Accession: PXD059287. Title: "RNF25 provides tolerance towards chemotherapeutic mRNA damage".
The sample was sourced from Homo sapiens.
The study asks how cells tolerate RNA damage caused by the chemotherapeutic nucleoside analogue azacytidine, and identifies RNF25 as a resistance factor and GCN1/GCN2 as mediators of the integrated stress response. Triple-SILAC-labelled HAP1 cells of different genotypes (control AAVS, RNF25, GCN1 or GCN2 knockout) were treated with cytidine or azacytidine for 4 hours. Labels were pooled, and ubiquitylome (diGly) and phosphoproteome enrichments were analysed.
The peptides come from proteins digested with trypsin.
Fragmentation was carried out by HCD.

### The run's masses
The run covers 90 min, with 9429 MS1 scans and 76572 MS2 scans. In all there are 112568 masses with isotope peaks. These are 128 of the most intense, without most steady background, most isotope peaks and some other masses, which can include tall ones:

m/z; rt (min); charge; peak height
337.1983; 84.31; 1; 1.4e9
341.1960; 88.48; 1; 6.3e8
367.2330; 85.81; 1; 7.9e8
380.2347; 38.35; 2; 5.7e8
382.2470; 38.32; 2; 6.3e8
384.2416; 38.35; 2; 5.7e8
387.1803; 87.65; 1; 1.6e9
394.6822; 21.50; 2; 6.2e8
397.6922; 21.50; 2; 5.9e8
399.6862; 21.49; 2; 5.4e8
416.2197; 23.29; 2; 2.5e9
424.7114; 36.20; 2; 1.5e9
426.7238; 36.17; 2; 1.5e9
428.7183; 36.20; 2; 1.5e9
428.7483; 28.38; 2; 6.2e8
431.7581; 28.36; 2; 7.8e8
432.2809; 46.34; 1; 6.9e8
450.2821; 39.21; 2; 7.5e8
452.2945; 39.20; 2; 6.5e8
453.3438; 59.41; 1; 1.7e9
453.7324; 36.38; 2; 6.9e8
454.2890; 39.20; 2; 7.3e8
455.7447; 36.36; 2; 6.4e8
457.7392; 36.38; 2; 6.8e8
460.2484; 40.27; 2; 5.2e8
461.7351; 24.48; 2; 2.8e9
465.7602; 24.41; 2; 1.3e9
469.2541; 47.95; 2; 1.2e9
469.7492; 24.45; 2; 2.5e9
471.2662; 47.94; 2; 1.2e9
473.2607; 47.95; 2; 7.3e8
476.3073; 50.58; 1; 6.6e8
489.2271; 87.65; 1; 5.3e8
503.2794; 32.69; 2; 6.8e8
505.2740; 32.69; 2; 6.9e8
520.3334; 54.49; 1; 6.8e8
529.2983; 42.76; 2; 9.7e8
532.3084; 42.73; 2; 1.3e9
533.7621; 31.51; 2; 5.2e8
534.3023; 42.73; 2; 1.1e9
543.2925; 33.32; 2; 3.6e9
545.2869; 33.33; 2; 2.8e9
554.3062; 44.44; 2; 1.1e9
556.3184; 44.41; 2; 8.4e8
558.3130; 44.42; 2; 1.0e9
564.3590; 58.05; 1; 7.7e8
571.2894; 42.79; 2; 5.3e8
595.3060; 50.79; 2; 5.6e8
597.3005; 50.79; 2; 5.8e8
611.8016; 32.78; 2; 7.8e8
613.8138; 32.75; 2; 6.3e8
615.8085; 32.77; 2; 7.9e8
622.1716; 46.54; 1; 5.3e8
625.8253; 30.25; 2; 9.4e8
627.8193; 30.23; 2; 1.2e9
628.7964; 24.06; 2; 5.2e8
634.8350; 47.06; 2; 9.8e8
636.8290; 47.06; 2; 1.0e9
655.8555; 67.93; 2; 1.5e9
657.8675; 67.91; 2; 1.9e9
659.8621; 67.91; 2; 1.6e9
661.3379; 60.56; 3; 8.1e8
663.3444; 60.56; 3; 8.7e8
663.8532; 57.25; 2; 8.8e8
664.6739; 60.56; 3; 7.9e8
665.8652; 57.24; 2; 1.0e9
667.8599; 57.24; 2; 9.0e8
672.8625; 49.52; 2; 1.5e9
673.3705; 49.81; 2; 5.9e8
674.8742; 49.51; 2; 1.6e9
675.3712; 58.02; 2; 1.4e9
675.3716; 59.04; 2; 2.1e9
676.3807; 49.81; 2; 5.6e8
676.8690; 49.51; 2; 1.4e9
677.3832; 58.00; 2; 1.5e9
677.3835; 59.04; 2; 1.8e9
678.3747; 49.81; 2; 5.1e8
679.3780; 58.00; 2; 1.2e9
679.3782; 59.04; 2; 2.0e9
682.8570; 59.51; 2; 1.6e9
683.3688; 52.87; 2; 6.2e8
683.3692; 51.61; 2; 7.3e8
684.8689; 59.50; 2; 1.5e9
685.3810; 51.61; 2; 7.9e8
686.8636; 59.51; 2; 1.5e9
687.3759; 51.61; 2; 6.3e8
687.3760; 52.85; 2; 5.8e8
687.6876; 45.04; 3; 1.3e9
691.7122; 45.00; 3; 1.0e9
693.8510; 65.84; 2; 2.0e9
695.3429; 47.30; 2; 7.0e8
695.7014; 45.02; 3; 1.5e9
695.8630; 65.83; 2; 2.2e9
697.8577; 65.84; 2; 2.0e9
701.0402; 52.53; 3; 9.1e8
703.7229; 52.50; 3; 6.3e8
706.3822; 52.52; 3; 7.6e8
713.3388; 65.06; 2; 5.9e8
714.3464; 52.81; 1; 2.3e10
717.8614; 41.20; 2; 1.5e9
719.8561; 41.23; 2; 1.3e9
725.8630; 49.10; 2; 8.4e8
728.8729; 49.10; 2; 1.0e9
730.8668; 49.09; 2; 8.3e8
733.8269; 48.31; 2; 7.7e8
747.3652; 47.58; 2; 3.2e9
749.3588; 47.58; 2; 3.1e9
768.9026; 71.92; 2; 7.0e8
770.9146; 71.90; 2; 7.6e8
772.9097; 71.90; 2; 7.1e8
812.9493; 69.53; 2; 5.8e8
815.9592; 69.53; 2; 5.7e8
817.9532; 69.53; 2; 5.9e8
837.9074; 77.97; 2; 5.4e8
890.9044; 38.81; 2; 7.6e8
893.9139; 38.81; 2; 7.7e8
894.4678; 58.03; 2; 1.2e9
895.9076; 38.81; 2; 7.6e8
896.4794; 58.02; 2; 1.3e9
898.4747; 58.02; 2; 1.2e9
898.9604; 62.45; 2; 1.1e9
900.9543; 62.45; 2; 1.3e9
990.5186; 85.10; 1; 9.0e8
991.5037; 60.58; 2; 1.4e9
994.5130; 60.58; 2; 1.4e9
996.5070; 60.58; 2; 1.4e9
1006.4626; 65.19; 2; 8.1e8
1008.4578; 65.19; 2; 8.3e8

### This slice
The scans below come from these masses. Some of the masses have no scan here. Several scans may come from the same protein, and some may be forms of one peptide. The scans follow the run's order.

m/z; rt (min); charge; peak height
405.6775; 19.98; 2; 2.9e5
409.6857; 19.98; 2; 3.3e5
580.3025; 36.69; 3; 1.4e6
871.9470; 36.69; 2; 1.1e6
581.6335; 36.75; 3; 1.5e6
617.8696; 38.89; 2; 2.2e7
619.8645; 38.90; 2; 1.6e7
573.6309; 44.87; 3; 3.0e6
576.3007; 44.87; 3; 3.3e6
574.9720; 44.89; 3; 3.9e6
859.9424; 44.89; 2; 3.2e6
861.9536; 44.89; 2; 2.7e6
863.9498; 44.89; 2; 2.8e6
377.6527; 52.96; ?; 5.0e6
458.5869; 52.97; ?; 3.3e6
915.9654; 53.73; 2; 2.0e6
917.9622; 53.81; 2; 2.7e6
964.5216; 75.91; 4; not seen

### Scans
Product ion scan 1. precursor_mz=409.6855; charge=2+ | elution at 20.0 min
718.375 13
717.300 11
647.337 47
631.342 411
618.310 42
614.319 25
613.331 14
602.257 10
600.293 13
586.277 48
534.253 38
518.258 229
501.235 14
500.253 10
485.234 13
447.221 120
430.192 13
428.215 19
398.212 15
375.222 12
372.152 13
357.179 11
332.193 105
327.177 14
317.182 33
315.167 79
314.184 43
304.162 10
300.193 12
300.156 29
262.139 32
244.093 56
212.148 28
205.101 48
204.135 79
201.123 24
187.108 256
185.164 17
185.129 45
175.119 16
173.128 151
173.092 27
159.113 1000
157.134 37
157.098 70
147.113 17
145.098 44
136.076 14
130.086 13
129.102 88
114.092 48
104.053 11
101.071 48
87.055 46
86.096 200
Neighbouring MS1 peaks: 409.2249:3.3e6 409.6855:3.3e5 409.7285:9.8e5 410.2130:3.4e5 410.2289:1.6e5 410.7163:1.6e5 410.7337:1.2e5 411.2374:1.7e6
Likeliest peptide: TMGMADGK(+8.01)
Confidence: 60%
Runners-up: EGAGGANDK (5%)
More than one sequence is compatible with the scan.
Source protein: Deubiquitinating protein VCPIP1 (VCPIP1, Q96JH7), if the peptide is right
Peak identities (best match): 205.101 a2, 586.277 y6, 212.148 y2, 398.212 y4, 327.177 y3, 104.053 imm M

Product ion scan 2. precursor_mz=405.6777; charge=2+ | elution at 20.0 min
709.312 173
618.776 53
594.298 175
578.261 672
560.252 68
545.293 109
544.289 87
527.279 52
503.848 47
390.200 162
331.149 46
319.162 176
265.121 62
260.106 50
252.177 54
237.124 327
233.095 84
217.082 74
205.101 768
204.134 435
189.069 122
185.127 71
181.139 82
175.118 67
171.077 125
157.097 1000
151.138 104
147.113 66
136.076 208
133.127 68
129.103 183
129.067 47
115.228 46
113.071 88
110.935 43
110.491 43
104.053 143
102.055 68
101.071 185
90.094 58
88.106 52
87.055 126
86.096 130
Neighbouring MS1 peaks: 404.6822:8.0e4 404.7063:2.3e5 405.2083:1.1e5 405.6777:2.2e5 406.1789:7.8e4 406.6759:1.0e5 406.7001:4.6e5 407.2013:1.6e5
Likeliest peptide: TMGMADGK
Confidence: 99%
Source protein: Deubiquitinating protein VCPIP1 (VCPIP1, Q96JH7)
Peak identities: 205.101 a2, 578.261 y6, 204.134 y2, 129.103 y1-H2O, 319.162 y3, 709.312 y7, 390.200 y4, 104.053 imm M, 189.069 internal-MG, 233.095 b2, 560.252 y6-H2O, 147.113 y1, 260.106 internal-GMA

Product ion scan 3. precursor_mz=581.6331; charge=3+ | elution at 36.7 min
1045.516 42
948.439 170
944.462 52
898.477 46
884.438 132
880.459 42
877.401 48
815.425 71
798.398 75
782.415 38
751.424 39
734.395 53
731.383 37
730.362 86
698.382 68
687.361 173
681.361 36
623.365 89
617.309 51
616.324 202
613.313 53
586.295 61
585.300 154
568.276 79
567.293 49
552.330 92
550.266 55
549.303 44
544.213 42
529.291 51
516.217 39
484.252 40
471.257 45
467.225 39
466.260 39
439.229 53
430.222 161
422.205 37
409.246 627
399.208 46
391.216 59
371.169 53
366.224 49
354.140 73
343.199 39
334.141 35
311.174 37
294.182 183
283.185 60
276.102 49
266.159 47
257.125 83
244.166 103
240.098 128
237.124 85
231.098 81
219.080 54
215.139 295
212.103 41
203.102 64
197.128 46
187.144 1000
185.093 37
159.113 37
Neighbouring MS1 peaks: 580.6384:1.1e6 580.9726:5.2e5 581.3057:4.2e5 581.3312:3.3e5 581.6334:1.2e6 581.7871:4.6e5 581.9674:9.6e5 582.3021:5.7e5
Likeliest peptide: TIQQNITEQASVM(+15.99)QK(+8.01)
Confidence: 99%
Source protein: Deubiquitinating protein VCPIP1 (VCPIP1, Q96JH7)
Peak identities: 187.144 a2, 215.139 b2, 616.324 y5, 687.361 y6, 430.222 y3, 585.300 b5, 623.365 y6-CH4SO, 257.125 internal-QQ, 231.098 internal-TE, 568.276 b5-NH3, 798.398 y7-NH3, 815.425 y7, 698.382 b6, 203.102 internal-TE-CO, 283.185 y2, 371.169 internal-QQN, 944.462 y8, 529.291 y4, 567.293 b5-H2O, 366.224 y3-CH4SO, 276.102 internal-M(+15.99)Q, 266.159 y2-NH3, 197.128 b2-H2O, 399.208 y7-H2O^2+, 471.257 b4, 1045.516 y9, 880.459 y8-CH4SO, 484.252 internal-IQQN, 751.424 y7-CH4SO, 343.199 b3, 681.361 b6-NH3, 334.141 internal-SVM(+15.99)

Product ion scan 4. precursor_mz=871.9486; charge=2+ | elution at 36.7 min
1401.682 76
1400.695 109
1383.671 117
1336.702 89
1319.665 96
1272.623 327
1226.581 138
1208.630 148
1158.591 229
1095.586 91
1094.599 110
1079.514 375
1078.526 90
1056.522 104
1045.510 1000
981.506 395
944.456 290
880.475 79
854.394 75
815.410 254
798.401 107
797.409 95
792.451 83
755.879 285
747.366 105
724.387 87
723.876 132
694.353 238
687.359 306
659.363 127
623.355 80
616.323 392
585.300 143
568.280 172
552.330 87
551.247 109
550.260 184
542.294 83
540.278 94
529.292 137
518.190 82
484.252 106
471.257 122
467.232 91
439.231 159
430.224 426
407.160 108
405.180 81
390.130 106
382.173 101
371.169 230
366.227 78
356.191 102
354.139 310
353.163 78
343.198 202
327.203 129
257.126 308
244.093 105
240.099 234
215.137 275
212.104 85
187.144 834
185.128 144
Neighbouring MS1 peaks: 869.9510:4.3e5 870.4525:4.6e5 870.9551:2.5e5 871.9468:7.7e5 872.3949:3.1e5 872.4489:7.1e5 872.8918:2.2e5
Same neutral mass as scan 3, in a different charge state and at about the same time. Shared peaks include that scan's b5, y3, y4, y5, y6, y7, y8 and y9.
Likeliest peptide: TIQQNITEQASVM(+15.99)QK(+8.01)
Confidence: 99%
Source protein: Deubiquitinating protein VCPIP1 (VCPIP1, Q96JH7)
Peak identities: 1045.510 y9, 187.144 a2, 430.224 y3, 981.506 y9-CH4SO, 616.323 y5, 1272.623 y11, 257.126 internal-QQ, 687.359 y6, 944.456 y8, 755.879 y13-H2O^2+, 215.137 b2, 815.410 y7, 371.169 internal-QQN, 1158.591 y10, 343.198 b3, 568.280 b5-NH3, 1208.630 y11-CH4SO, 585.300 b5, 529.292 y4, 471.257 b4, 1383.671 y12-NH3, 1094.599 y10-CH4SO, 1400.695 y12, 798.401 y7-NH3, 484.252 internal-IQQN, 1056.522 b9, 356.191 internal-QNI, 797.409 y7-H2O, 1336.702 y12-CH4SO, 405.180 internal-ASVM(+15.99)

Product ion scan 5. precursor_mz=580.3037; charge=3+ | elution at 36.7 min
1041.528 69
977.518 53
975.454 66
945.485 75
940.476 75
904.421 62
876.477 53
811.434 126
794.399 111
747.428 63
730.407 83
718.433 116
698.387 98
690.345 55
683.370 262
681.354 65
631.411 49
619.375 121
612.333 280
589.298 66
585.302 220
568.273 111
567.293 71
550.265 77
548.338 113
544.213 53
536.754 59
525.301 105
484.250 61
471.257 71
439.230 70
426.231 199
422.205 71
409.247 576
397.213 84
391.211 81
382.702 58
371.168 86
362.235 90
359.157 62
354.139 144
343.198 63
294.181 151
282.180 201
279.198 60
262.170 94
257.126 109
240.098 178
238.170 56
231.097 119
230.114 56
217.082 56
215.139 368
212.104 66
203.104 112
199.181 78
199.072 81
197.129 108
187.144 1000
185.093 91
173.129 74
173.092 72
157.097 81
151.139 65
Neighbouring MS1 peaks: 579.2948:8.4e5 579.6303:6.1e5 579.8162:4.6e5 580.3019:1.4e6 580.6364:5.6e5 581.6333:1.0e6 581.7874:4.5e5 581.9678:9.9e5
Against scan 3, this peptide measures about 3.99 Da lighter. The peaks in common include scan 3's b2, b3, b4, b5 and b6. Shifted by that mass: scan 3's y2 to 279.198, y3 to 426.231, y4 to 525.301, y5 to 612.333, y6 to 683.370.
Likeliest peptide: TIQQNITEQASVM(+15.99)QK(+4.03)
Confidence: 99%
Source protein: Deubiquitinating protein VCPIP1 (VCPIP1, Q96JH7)
Peak identities: 187.144 a2, 215.139 b2, 612.333 y5, 683.370 y6, 585.302 b5, 426.231 y3, 811.434 y7, 619.375 y6-CH4SO, 231.097 internal-TE, 548.338 y5-CH4SO, 203.104 internal-TE-CO, 794.399 y7-NH3, 568.273 b5-NH3, 257.126 internal-QQ, 197.129 b2-H2O, 525.301 y4, 698.387 b6, 262.170 y2-NH3, 362.235 y3-CH4SO, 371.168 internal-QQN, 397.213 y7-H2O^2+, 940.476 y8, 471.257 b4, 567.293 b5-H2O, 1041.528 y9, 681.354 b6-NH3, 151.139 y1, 343.198 b3, 747.428 y7-CH4SO, 359.157 internal-TEQ, 484.250 internal-IQQN, 279.198 y2, 690.345 y12-NH3^2+, 876.477 y8-CH4SO, 977.518 y9-CH4SO

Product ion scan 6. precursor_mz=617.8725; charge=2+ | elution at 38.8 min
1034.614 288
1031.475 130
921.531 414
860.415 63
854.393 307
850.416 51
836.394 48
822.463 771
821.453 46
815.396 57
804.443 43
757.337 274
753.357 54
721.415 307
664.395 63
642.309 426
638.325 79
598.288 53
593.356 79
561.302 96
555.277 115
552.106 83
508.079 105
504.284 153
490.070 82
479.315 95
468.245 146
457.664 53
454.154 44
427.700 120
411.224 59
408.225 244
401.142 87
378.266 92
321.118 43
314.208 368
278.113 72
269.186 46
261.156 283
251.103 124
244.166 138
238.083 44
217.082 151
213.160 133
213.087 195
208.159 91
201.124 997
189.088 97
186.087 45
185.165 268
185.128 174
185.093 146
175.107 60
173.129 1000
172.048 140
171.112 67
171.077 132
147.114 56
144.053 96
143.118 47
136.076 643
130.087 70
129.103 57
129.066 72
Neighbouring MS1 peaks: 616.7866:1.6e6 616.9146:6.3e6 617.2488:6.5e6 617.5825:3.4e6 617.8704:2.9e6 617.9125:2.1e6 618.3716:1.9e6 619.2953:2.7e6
Likeliest peptide: TVIVTGANTGIGK(+4.03)
Confidence: 99%
Source protein: Retinol dehydrogenase 13 (RDH13, Q8NBN7)
Peak identities: 173.129 a2, 201.124 b2, 822.463 y9, 921.531 y10, 314.208 b3, 721.415 y8, 1034.614 y11, 185.165 internal-VI-CO, 213.160 internal-VI, 479.315 y5, 378.266 y4, 208.159 y2, 593.356 y6, 129.066 internal-GA, 171.112 internal-GI, 664.395 y7, 143.118 internal-GI-CO, 186.087 internal-AN

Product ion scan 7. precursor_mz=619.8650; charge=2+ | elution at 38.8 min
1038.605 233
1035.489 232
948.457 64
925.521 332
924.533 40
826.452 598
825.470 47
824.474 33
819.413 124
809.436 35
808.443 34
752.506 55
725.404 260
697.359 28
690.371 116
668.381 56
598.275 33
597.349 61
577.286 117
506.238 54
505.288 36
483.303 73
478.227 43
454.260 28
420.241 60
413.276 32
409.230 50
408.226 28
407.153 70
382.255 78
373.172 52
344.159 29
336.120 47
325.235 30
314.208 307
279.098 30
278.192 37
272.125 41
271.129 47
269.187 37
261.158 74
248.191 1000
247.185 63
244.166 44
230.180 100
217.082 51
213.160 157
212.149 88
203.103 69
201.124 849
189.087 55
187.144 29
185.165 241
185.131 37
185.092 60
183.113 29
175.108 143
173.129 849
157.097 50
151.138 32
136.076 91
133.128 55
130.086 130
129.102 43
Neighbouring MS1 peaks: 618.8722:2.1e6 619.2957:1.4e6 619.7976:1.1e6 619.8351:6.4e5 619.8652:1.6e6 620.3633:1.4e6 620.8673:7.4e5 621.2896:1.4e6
Against scan 6, this peptide measures about 3.99 Da heavier. Recurring here: that scan's b2 and b3. Shifted by that mass: that scan's y2 to 212.149, y4 to 382.255, y5 to 483.303, y6 to 597.349, y7 to 668.381.
Likeliest peptide: TVIVTGANTGIGK(+8.01)
Confidence: 99%
Source protein: Retinol dehydrogenase 13 (RDH13, Q8NBN7)
Peak identities: 173.129 a2, 201.124 b2, 826.452 y9, 925.521 y10, 314.208 b3, 725.404 y8, 185.165 internal-VI-CO, 1038.605 y11, 213.160 internal-VI, 212.149 y2, 382.255 y4, 483.303 y5, 597.349 y6, 668.381 y7, 808.443 y9-H2O, 413.276 b4, 325.235 y3, 344.159 internal-TGAN, 183.113 b2-H2O, 454.260 y10-H2O^2+

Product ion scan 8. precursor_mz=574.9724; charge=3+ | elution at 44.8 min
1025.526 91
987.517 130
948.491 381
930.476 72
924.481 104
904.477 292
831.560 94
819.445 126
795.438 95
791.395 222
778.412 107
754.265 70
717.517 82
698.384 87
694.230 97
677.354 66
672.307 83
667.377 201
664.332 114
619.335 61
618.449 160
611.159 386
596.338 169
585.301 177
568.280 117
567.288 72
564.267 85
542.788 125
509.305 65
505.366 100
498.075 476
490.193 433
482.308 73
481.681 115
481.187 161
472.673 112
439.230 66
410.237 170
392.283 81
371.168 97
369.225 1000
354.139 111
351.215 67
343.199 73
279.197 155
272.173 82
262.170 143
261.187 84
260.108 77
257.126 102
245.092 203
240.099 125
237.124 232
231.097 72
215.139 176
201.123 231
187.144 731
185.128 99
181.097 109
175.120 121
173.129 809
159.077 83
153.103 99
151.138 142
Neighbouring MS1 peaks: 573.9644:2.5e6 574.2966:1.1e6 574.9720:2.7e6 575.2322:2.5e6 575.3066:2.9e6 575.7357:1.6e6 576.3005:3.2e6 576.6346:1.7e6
Compared with scan 5, the neutral mass is about 15.99 Da lighter. The peaks in common include scan 5's b2, b3, b5, b6, y1 and y2. Moved by the same mass: scan 5's y3 to 410.237, y4 to 509.305, y5 to 596.338, y6 to 667.377, y7 to 795.438.
Likeliest peptide: TIQQNITEQASVMQK(+4.03)
Confidence: 99%
Source protein: Deubiquitinating protein VCPIP1 (VCPIP1, Q96JH7)
Peak identities: 187.144 a2, 667.377 y6, 585.301 b5, 215.139 b2, 410.237 y3, 596.338 y5, 279.197 y2, 262.170 y2-NH3, 151.138 y1, 778.412 y7-NH3, 924.481 y8, 371.168 internal-QQN, 795.438 y7, 1025.526 y9, 698.384 b6, 261.187 y2-H2O, 343.199 b3, 567.288 b5-H2O, 509.305 y4

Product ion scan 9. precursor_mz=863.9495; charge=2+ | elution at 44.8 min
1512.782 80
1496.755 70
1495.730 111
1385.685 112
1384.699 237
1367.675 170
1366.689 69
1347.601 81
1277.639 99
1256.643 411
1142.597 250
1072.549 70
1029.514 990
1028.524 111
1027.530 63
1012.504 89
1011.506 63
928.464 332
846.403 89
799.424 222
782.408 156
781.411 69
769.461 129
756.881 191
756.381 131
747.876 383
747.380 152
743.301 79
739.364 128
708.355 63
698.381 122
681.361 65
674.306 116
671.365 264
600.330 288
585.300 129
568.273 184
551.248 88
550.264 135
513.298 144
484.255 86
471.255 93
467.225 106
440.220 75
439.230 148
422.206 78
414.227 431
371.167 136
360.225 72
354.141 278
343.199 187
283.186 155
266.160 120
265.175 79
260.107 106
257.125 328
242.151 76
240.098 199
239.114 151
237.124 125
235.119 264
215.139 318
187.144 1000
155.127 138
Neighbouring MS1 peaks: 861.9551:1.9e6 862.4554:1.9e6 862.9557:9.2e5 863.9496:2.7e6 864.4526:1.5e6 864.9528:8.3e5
Compared with scan 3, the neutral mass is about 15.99 Da lighter. Recurring here: that scan's b2, b3, b4, b5, b6 and y2. Shifted by that mass: that scan's y3 to 414.227, y4 to 513.298, y5 to 600.330, y6 to 671.365, y9 to 1029.514.
Likeliest peptide: TIQQNITEQASVMQK(+8.01)
Confidence: 99%
Source protein: Deubiquitinating protein VCPIP1 (VCPIP1, Q96JH7)
Peak identities: 187.144 a2, 1029.514 y9, 414.227 y3, 1256.643 y11, 747.876 y13-H2O^2+, 928.464 b8, 257.125 internal-QQ, 215.139 b2, 600.330 y5, 671.365 y6, 1142.597 y10, 1384.699 y12, 799.424 b7, 756.881 y13^2+, 343.199 b3, 568.273 b5-NH3, 1367.675 y12-NH3, 782.408 b7-NH3, 283.186 y2, 513.298 y4, 155.127 y1, 371.167 internal-QQN, 585.300 b5, 698.381 b6, 266.160 y2-NH3, 1495.730 y13-NH3, 260.107 internal-MQ, 471.255 b4, 484.255 internal-IQQN, 265.175 y2-H2O, 242.151 internal-IQ, 1366.689 y12-H2O, 681.361 b6-NH3, 1011.506 y9-H2O

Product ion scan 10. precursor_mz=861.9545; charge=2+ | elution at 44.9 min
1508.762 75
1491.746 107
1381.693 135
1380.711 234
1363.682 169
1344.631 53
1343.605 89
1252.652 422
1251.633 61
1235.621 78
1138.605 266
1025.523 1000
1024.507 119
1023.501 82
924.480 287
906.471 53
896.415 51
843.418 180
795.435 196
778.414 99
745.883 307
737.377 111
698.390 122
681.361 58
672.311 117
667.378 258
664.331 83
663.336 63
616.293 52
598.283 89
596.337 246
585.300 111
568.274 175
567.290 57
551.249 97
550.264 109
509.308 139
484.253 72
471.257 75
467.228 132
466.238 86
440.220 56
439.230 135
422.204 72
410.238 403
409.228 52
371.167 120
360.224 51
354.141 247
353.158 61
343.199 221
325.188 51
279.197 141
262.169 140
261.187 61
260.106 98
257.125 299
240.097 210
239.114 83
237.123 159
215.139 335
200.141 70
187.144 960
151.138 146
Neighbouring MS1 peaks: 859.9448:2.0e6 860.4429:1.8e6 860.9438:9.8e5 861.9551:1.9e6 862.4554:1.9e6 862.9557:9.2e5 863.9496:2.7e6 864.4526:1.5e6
The same neutral mass as scan 8, in a different charge state and at about the same time. Recurring here: that scan's y2, y3, y4, y5, y6, y7, y8 and y9.
Likeliest peptide: TIQQNITEQASVMQK(+4.03)
Confidence: 99%
Source protein: Deubiquitinating protein VCPIP1 (VCPIP1, Q96JH7)
Peak identities: 1025.523 y9, 187.144 a2, 1252.652 y11, 410.238 y3, 215.139 b2, 745.883 y13-H2O^2+, 257.125 internal-QQ, 924.480 y8, 1138.605 y10, 667.378 y6, 596.337 y5, 1380.711 y12, 343.199 b3, 795.435 y7, 568.274 b5-NH3, 1363.682 y12-NH3, 151.138 y1, 279.197 y2, 262.169 y2-NH3, 509.308 y4, 698.390 b6, 371.167 internal-QQN, 585.300 b5, 1491.746 y13-NH3, 778.414 y7-NH3, 260.106 internal-MQ, 1235.621 y11-NH3, 1508.762 y13, 471.257 b4, 484.253 internal-IQQN, 261.187 y2-H2O, 681.361 b6-NH3, 567.290 b5-H2O, 906.471 y8-H2O, 325.188 b3-H2O

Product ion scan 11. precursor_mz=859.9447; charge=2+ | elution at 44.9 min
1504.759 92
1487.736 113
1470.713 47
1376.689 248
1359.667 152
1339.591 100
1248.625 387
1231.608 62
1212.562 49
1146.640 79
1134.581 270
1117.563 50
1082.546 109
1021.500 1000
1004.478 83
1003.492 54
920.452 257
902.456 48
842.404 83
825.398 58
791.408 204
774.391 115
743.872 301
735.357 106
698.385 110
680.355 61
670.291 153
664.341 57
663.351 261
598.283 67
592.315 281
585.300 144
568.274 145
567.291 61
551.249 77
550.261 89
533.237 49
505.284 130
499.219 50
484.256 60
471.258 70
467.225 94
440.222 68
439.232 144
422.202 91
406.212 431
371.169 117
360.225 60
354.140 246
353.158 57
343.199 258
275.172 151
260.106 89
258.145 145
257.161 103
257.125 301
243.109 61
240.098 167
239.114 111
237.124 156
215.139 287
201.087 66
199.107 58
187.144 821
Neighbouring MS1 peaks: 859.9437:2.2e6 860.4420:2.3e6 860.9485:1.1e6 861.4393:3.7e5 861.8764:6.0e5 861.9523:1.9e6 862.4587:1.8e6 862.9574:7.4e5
Against scan 10, this peptide measures about 4.02 Da lighter. Shared peaks include scan 10's b2, b3, b4, b5 and b6. Shifted by that mass: scan 10's y2 to 275.172, y3 to 406.212, y4 to 505.284, y5 to 592.315, y6 to 663.351.
Likeliest peptide: TIQQNITEQASVMQK
Confidence: 99%
Source protein: Deubiquitinating protein VCPIP1 (VCPIP1, Q96JH7)
Peak identities: 1021.500 y9, 187.144 a2, 406.212 y3, 1248.625 y11, 257.125 internal-QQ, 743.872 y13-H2O^2+, 215.139 b2, 592.315 y5, 1134.581 y10, 663.351 y6, 343.199 b3, 920.452 y8, 1376.689 y12, 791.408 y7, 1359.667 y12-NH3, 275.172 y2, 568.274 b5-NH3, 258.145 y2-NH3, 585.300 b5, 505.284 y4, 371.169 internal-QQN, 774.391 y7-NH3, 698.385 b6, 257.161 y2-H2O, 1504.759 y13, 260.106 internal-MQ, 1004.478 y9-NH3, 471.258 b4, 1231.608 y11-NH3, 243.109 internal-QN, 567.291 b5-H2O, 484.256 internal-IQQN, 1003.492 y9-H2O, 1117.563 y10-NH3

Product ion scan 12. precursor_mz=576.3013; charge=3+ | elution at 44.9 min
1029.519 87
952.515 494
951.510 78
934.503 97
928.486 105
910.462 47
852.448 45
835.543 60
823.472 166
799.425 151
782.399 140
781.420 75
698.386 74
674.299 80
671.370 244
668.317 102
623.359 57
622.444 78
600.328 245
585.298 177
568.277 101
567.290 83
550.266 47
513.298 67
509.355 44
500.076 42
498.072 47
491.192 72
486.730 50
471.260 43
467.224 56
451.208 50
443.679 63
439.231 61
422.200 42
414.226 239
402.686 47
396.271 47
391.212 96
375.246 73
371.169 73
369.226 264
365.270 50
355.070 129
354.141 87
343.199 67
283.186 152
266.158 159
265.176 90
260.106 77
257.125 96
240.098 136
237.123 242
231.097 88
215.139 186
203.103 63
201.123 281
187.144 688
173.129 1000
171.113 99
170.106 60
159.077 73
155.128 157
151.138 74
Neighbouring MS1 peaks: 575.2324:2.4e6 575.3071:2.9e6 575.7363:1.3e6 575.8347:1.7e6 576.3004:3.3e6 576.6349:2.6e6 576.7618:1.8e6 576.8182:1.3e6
Same neutral mass as scan 9, at another charge and at about the same time. The peaks in common include that scan's b7, y1, y2, y3, y4, y5, y6 and y9.
Likeliest peptide: TIQQNITEQASVMQK(+8.01)
Confidence: 99%
Source protein: Deubiquitinating protein VCPIP1 (VCPIP1, Q96JH7)
Peak identities: 187.144 a2, 600.328 y5, 671.370 y6, 414.226 y3, 215.139 b2, 585.298 b5, 266.158 y2-NH3, 155.128 y1, 283.186 y2, 799.425 b7, 782.399 b7-NH3, 928.486 b8, 568.277 b5-NH3, 257.125 internal-QQ, 391.212 y7-H2O^2+, 265.176 y2-H2O, 231.097 internal-TE, 1029.519 y9, 567.290 b5-H2O, 260.106 internal-MQ, 781.420 b7-H2O, 698.386 b6, 371.169 internal-QQN, 159.077 internal-AS, 513.298 y4, 343.199 b3, 203.103 internal-TE-CO, 910.462 b8-H2O, 471.260 b4

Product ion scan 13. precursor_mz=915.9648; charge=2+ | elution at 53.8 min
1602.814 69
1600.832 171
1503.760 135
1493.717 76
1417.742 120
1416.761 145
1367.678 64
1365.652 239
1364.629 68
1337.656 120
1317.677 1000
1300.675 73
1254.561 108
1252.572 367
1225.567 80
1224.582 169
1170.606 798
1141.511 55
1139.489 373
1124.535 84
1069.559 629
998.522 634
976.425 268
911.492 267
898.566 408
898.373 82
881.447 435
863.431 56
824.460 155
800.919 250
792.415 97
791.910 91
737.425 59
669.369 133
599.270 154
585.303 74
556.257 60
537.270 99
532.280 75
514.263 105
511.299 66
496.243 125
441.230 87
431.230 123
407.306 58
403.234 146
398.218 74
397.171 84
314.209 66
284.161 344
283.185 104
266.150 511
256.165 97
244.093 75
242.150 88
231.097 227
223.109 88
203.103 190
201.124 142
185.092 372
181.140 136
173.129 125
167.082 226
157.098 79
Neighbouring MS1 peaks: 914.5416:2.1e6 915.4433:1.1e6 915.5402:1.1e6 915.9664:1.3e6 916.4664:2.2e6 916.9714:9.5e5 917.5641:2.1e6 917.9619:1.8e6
Likeliest peptide: TEPSVFTASSSNSELIR(+6.02)
Confidence: 99%
Source protein: Deubiquitinating protein VCPIP1 (VCPIP1, Q96JH7)
Peak identities: 1317.677 y12, 1170.606 y11, 998.522 y9, 1069.559 y10, 266.150 internal-PSV-H2O, 185.092 internal-PS, 284.161 internal-PSV, 911.492 y8, 800.919 y15^2+, 231.097 b2, 167.082 internal-PS-H2O, 203.103 a2, 1600.832 y15, 824.460 y7, 1416.761 y13, 181.140 y1, 1503.760 y14, 496.243 b5-H2O, 431.230 internal-PSVF, 792.415 y15-NH3^2+, 791.910 y15-H2O^2+, 397.171 b4-H2O, 157.098 internal-PS-CO, 532.280 internal-PSVFT, 737.425 y6, 407.306 y3

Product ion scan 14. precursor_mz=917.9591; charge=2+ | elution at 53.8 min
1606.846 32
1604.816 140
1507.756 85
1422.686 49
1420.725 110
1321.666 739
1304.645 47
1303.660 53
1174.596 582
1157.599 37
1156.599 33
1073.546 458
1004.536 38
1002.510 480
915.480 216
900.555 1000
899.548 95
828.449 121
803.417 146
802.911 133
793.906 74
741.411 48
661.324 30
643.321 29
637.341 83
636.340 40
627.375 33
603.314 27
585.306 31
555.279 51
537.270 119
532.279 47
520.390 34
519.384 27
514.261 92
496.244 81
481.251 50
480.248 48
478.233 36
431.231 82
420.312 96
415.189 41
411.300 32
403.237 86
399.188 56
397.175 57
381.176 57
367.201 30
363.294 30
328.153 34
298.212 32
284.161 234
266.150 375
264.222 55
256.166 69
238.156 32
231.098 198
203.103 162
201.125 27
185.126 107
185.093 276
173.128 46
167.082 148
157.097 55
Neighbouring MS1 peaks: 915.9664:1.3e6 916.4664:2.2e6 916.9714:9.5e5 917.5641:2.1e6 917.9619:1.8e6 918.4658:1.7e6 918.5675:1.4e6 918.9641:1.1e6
Relative to scan 13, the neutral mass is about 3.99 Da heavier. Shared peaks include scan 13's b2. Moved by the same mass: that scan's y1 to 185.126, y3 to 411.300, y6 to 741.411, y7 to 828.449, y8 to 915.480.
Likeliest peptide: TEPSVFTASSSNSELIR(+10.01)
Confidence: 99%
Source protein: Deubiquitinating protein VCPIP1 (VCPIP1, Q96JH7)
Peak identities: 1321.666 y12, 1174.596 y11, 1002.510 y9, 1073.546 y10, 266.150 internal-PSV-H2O, 185.093 internal-PS, 284.161 internal-PSV, 915.480 y8, 231.098 b2, 203.103 a2, 167.082 internal-PS-H2O, 803.417 y15^2+ M+1, 1604.816 y15, 802.911 y15^2+, 828.449 y7, 537.270 y10^2+, 1420.725 y13, 185.126 y1, 514.261 b5, 1507.756 y14, 431.231 internal-PSVF, 496.244 b5-H2O, 793.906 y15-H2O^2+, 397.175 b4-H2O, 157.097 internal-PS-CO, 1303.660 y12-H2O, 741.411 y6, 532.279 internal-PSVFT, 1304.645 y12-NH3, 415.189 b4, 1157.599 y11-H2O M+1, 328.153 b3, 627.375 y5, 1156.599 y11-H2O, 411.300 y3, 298.212 y2, 661.324 b6, 643.321 b6-H2O, 603.314 internal-PSVFTA

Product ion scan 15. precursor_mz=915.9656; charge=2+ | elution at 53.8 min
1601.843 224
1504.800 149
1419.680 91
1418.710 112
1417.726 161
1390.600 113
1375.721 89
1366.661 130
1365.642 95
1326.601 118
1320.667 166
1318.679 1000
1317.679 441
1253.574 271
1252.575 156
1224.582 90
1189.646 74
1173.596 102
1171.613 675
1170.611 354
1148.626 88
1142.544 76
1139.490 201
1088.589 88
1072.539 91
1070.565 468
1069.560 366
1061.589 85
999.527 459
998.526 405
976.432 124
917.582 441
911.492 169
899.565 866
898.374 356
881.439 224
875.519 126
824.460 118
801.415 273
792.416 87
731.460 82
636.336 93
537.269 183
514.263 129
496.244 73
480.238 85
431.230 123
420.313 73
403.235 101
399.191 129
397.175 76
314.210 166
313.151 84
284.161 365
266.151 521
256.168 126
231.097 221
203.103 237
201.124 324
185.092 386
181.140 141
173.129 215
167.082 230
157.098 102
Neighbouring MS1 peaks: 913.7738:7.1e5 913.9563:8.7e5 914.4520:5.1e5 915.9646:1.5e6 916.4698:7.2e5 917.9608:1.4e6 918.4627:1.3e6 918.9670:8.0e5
Same precursor as scan 13 and at about the same time. Recurring here: scan 13's b2, y1, y7, y8, y9, y10, y11 and y12.
Likeliest peptide: TEPSVFTASSSNSELIR(+6.02)
Confidence: 99%
Source protein: Deubiquitinating protein VCPIP1 (VCPIP1, Q96JH7)
Peak identities: 1070.565 y10 M+1, 999.527 y9 M+1, 1317.679 y12, 998.526 y9, 1069.560 y10, 1170.611 y11, 203.103 a2, 231.097 b2, 911.492 y8, 181.140 y1, 824.460 y7, 397.175 b4-H2O, 496.244 b5-H2O

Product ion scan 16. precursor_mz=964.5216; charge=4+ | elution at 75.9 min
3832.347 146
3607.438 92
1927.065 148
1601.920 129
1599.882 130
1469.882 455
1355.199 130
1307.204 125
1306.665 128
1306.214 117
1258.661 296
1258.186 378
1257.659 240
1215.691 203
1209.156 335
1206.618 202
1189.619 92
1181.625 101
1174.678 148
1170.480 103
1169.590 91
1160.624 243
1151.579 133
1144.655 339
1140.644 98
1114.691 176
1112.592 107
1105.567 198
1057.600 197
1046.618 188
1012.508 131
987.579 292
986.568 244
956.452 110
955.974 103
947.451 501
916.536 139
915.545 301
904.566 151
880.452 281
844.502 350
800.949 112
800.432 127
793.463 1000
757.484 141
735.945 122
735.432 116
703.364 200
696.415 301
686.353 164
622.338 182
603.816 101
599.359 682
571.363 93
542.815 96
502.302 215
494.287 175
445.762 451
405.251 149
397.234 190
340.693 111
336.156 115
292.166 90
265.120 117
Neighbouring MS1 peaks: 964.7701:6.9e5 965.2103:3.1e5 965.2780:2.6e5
Likeliest peptide: (+42.01)-SQPPPPPPPLPPPPPPPEAPQTPSSLASAAASGGLLK(+114.04)R
Confidence: 90%
Source protein: Deubiquitinating protein VCPIP1 (VCPIP1, Q96JH7)
Peak identities: 599.359 internal-PPPPPL, 844.502 y7, 1144.655 y11, 1209.156 y24^2+, 915.545 y8, 987.579 y9 M+1, 986.568 y9, 1160.624 y23^2+, 1257.659 y25^2+, 502.302 internal-PPPPL, 1215.691 y12, 1057.600 y10, 405.251 internal-PPPL, 1599.882 y16, 800.432 y16^2+, 1306.214 y26^2+, 292.166 internal-PPP

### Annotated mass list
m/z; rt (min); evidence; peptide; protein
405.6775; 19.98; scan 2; TMGMADGK; VCPIP1
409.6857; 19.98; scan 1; TMGMADGK(+8.01) (uncertain); VCPIP1, if the peptide is right
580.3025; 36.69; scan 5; TIQQNITEQASVM(+15.99)QK(+4.03); VCPIP1
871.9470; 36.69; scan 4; TIQQNITEQASVM(+15.99)QK(+8.01); VCPIP1
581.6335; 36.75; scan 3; TIQQNITEQASVM(+15.99)QK(+8.01); VCPIP1
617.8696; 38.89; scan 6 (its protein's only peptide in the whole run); TVIVTGANTGIGK(+4.03); RDH13 (rests on one peptide)
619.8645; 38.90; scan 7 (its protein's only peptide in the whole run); TVIVTGANTGIGK(+8.01); RDH13 (rests on one peptide)
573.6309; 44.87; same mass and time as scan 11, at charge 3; TIQQNITEQASVMQK; VCPIP1
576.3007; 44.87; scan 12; TIQQNITEQASVMQK(+8.01); VCPIP1
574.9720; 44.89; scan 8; TIQQNITEQASVMQK(+4.03); VCPIP1
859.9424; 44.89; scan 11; TIQQNITEQASVMQK; VCPIP1
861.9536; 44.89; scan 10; TIQQNITEQASVMQK(+4.03); VCPIP1
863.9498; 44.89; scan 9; TIQQNITEQASVMQK(+8.01); VCPIP1
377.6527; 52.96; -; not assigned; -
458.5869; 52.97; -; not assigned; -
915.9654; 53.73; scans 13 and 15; TEPSVFTASSSNSELIR(+6.02); VCPIP1
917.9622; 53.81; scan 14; TEPSVFTASSSNSELIR(+10.01); VCPIP1
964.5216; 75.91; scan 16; (+42.01)-SQPPPPPPPLPPPPPPPEAPQTPSSLASAAASGGLLK(+114.04)R; VCPIP1

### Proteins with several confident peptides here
- Scans 2, 3, 4, 5, 8, 9, 10, 11, 12, 13, 14, 15 and 16: 4 peptides of Deubiquitinating protein VCPIP1 (VCPIP1, Q96JH7). These scans cover residues 2-39, 715-729, 931-938 and 1067-1083 of its 1222 residues. Scan 1 may belong here too.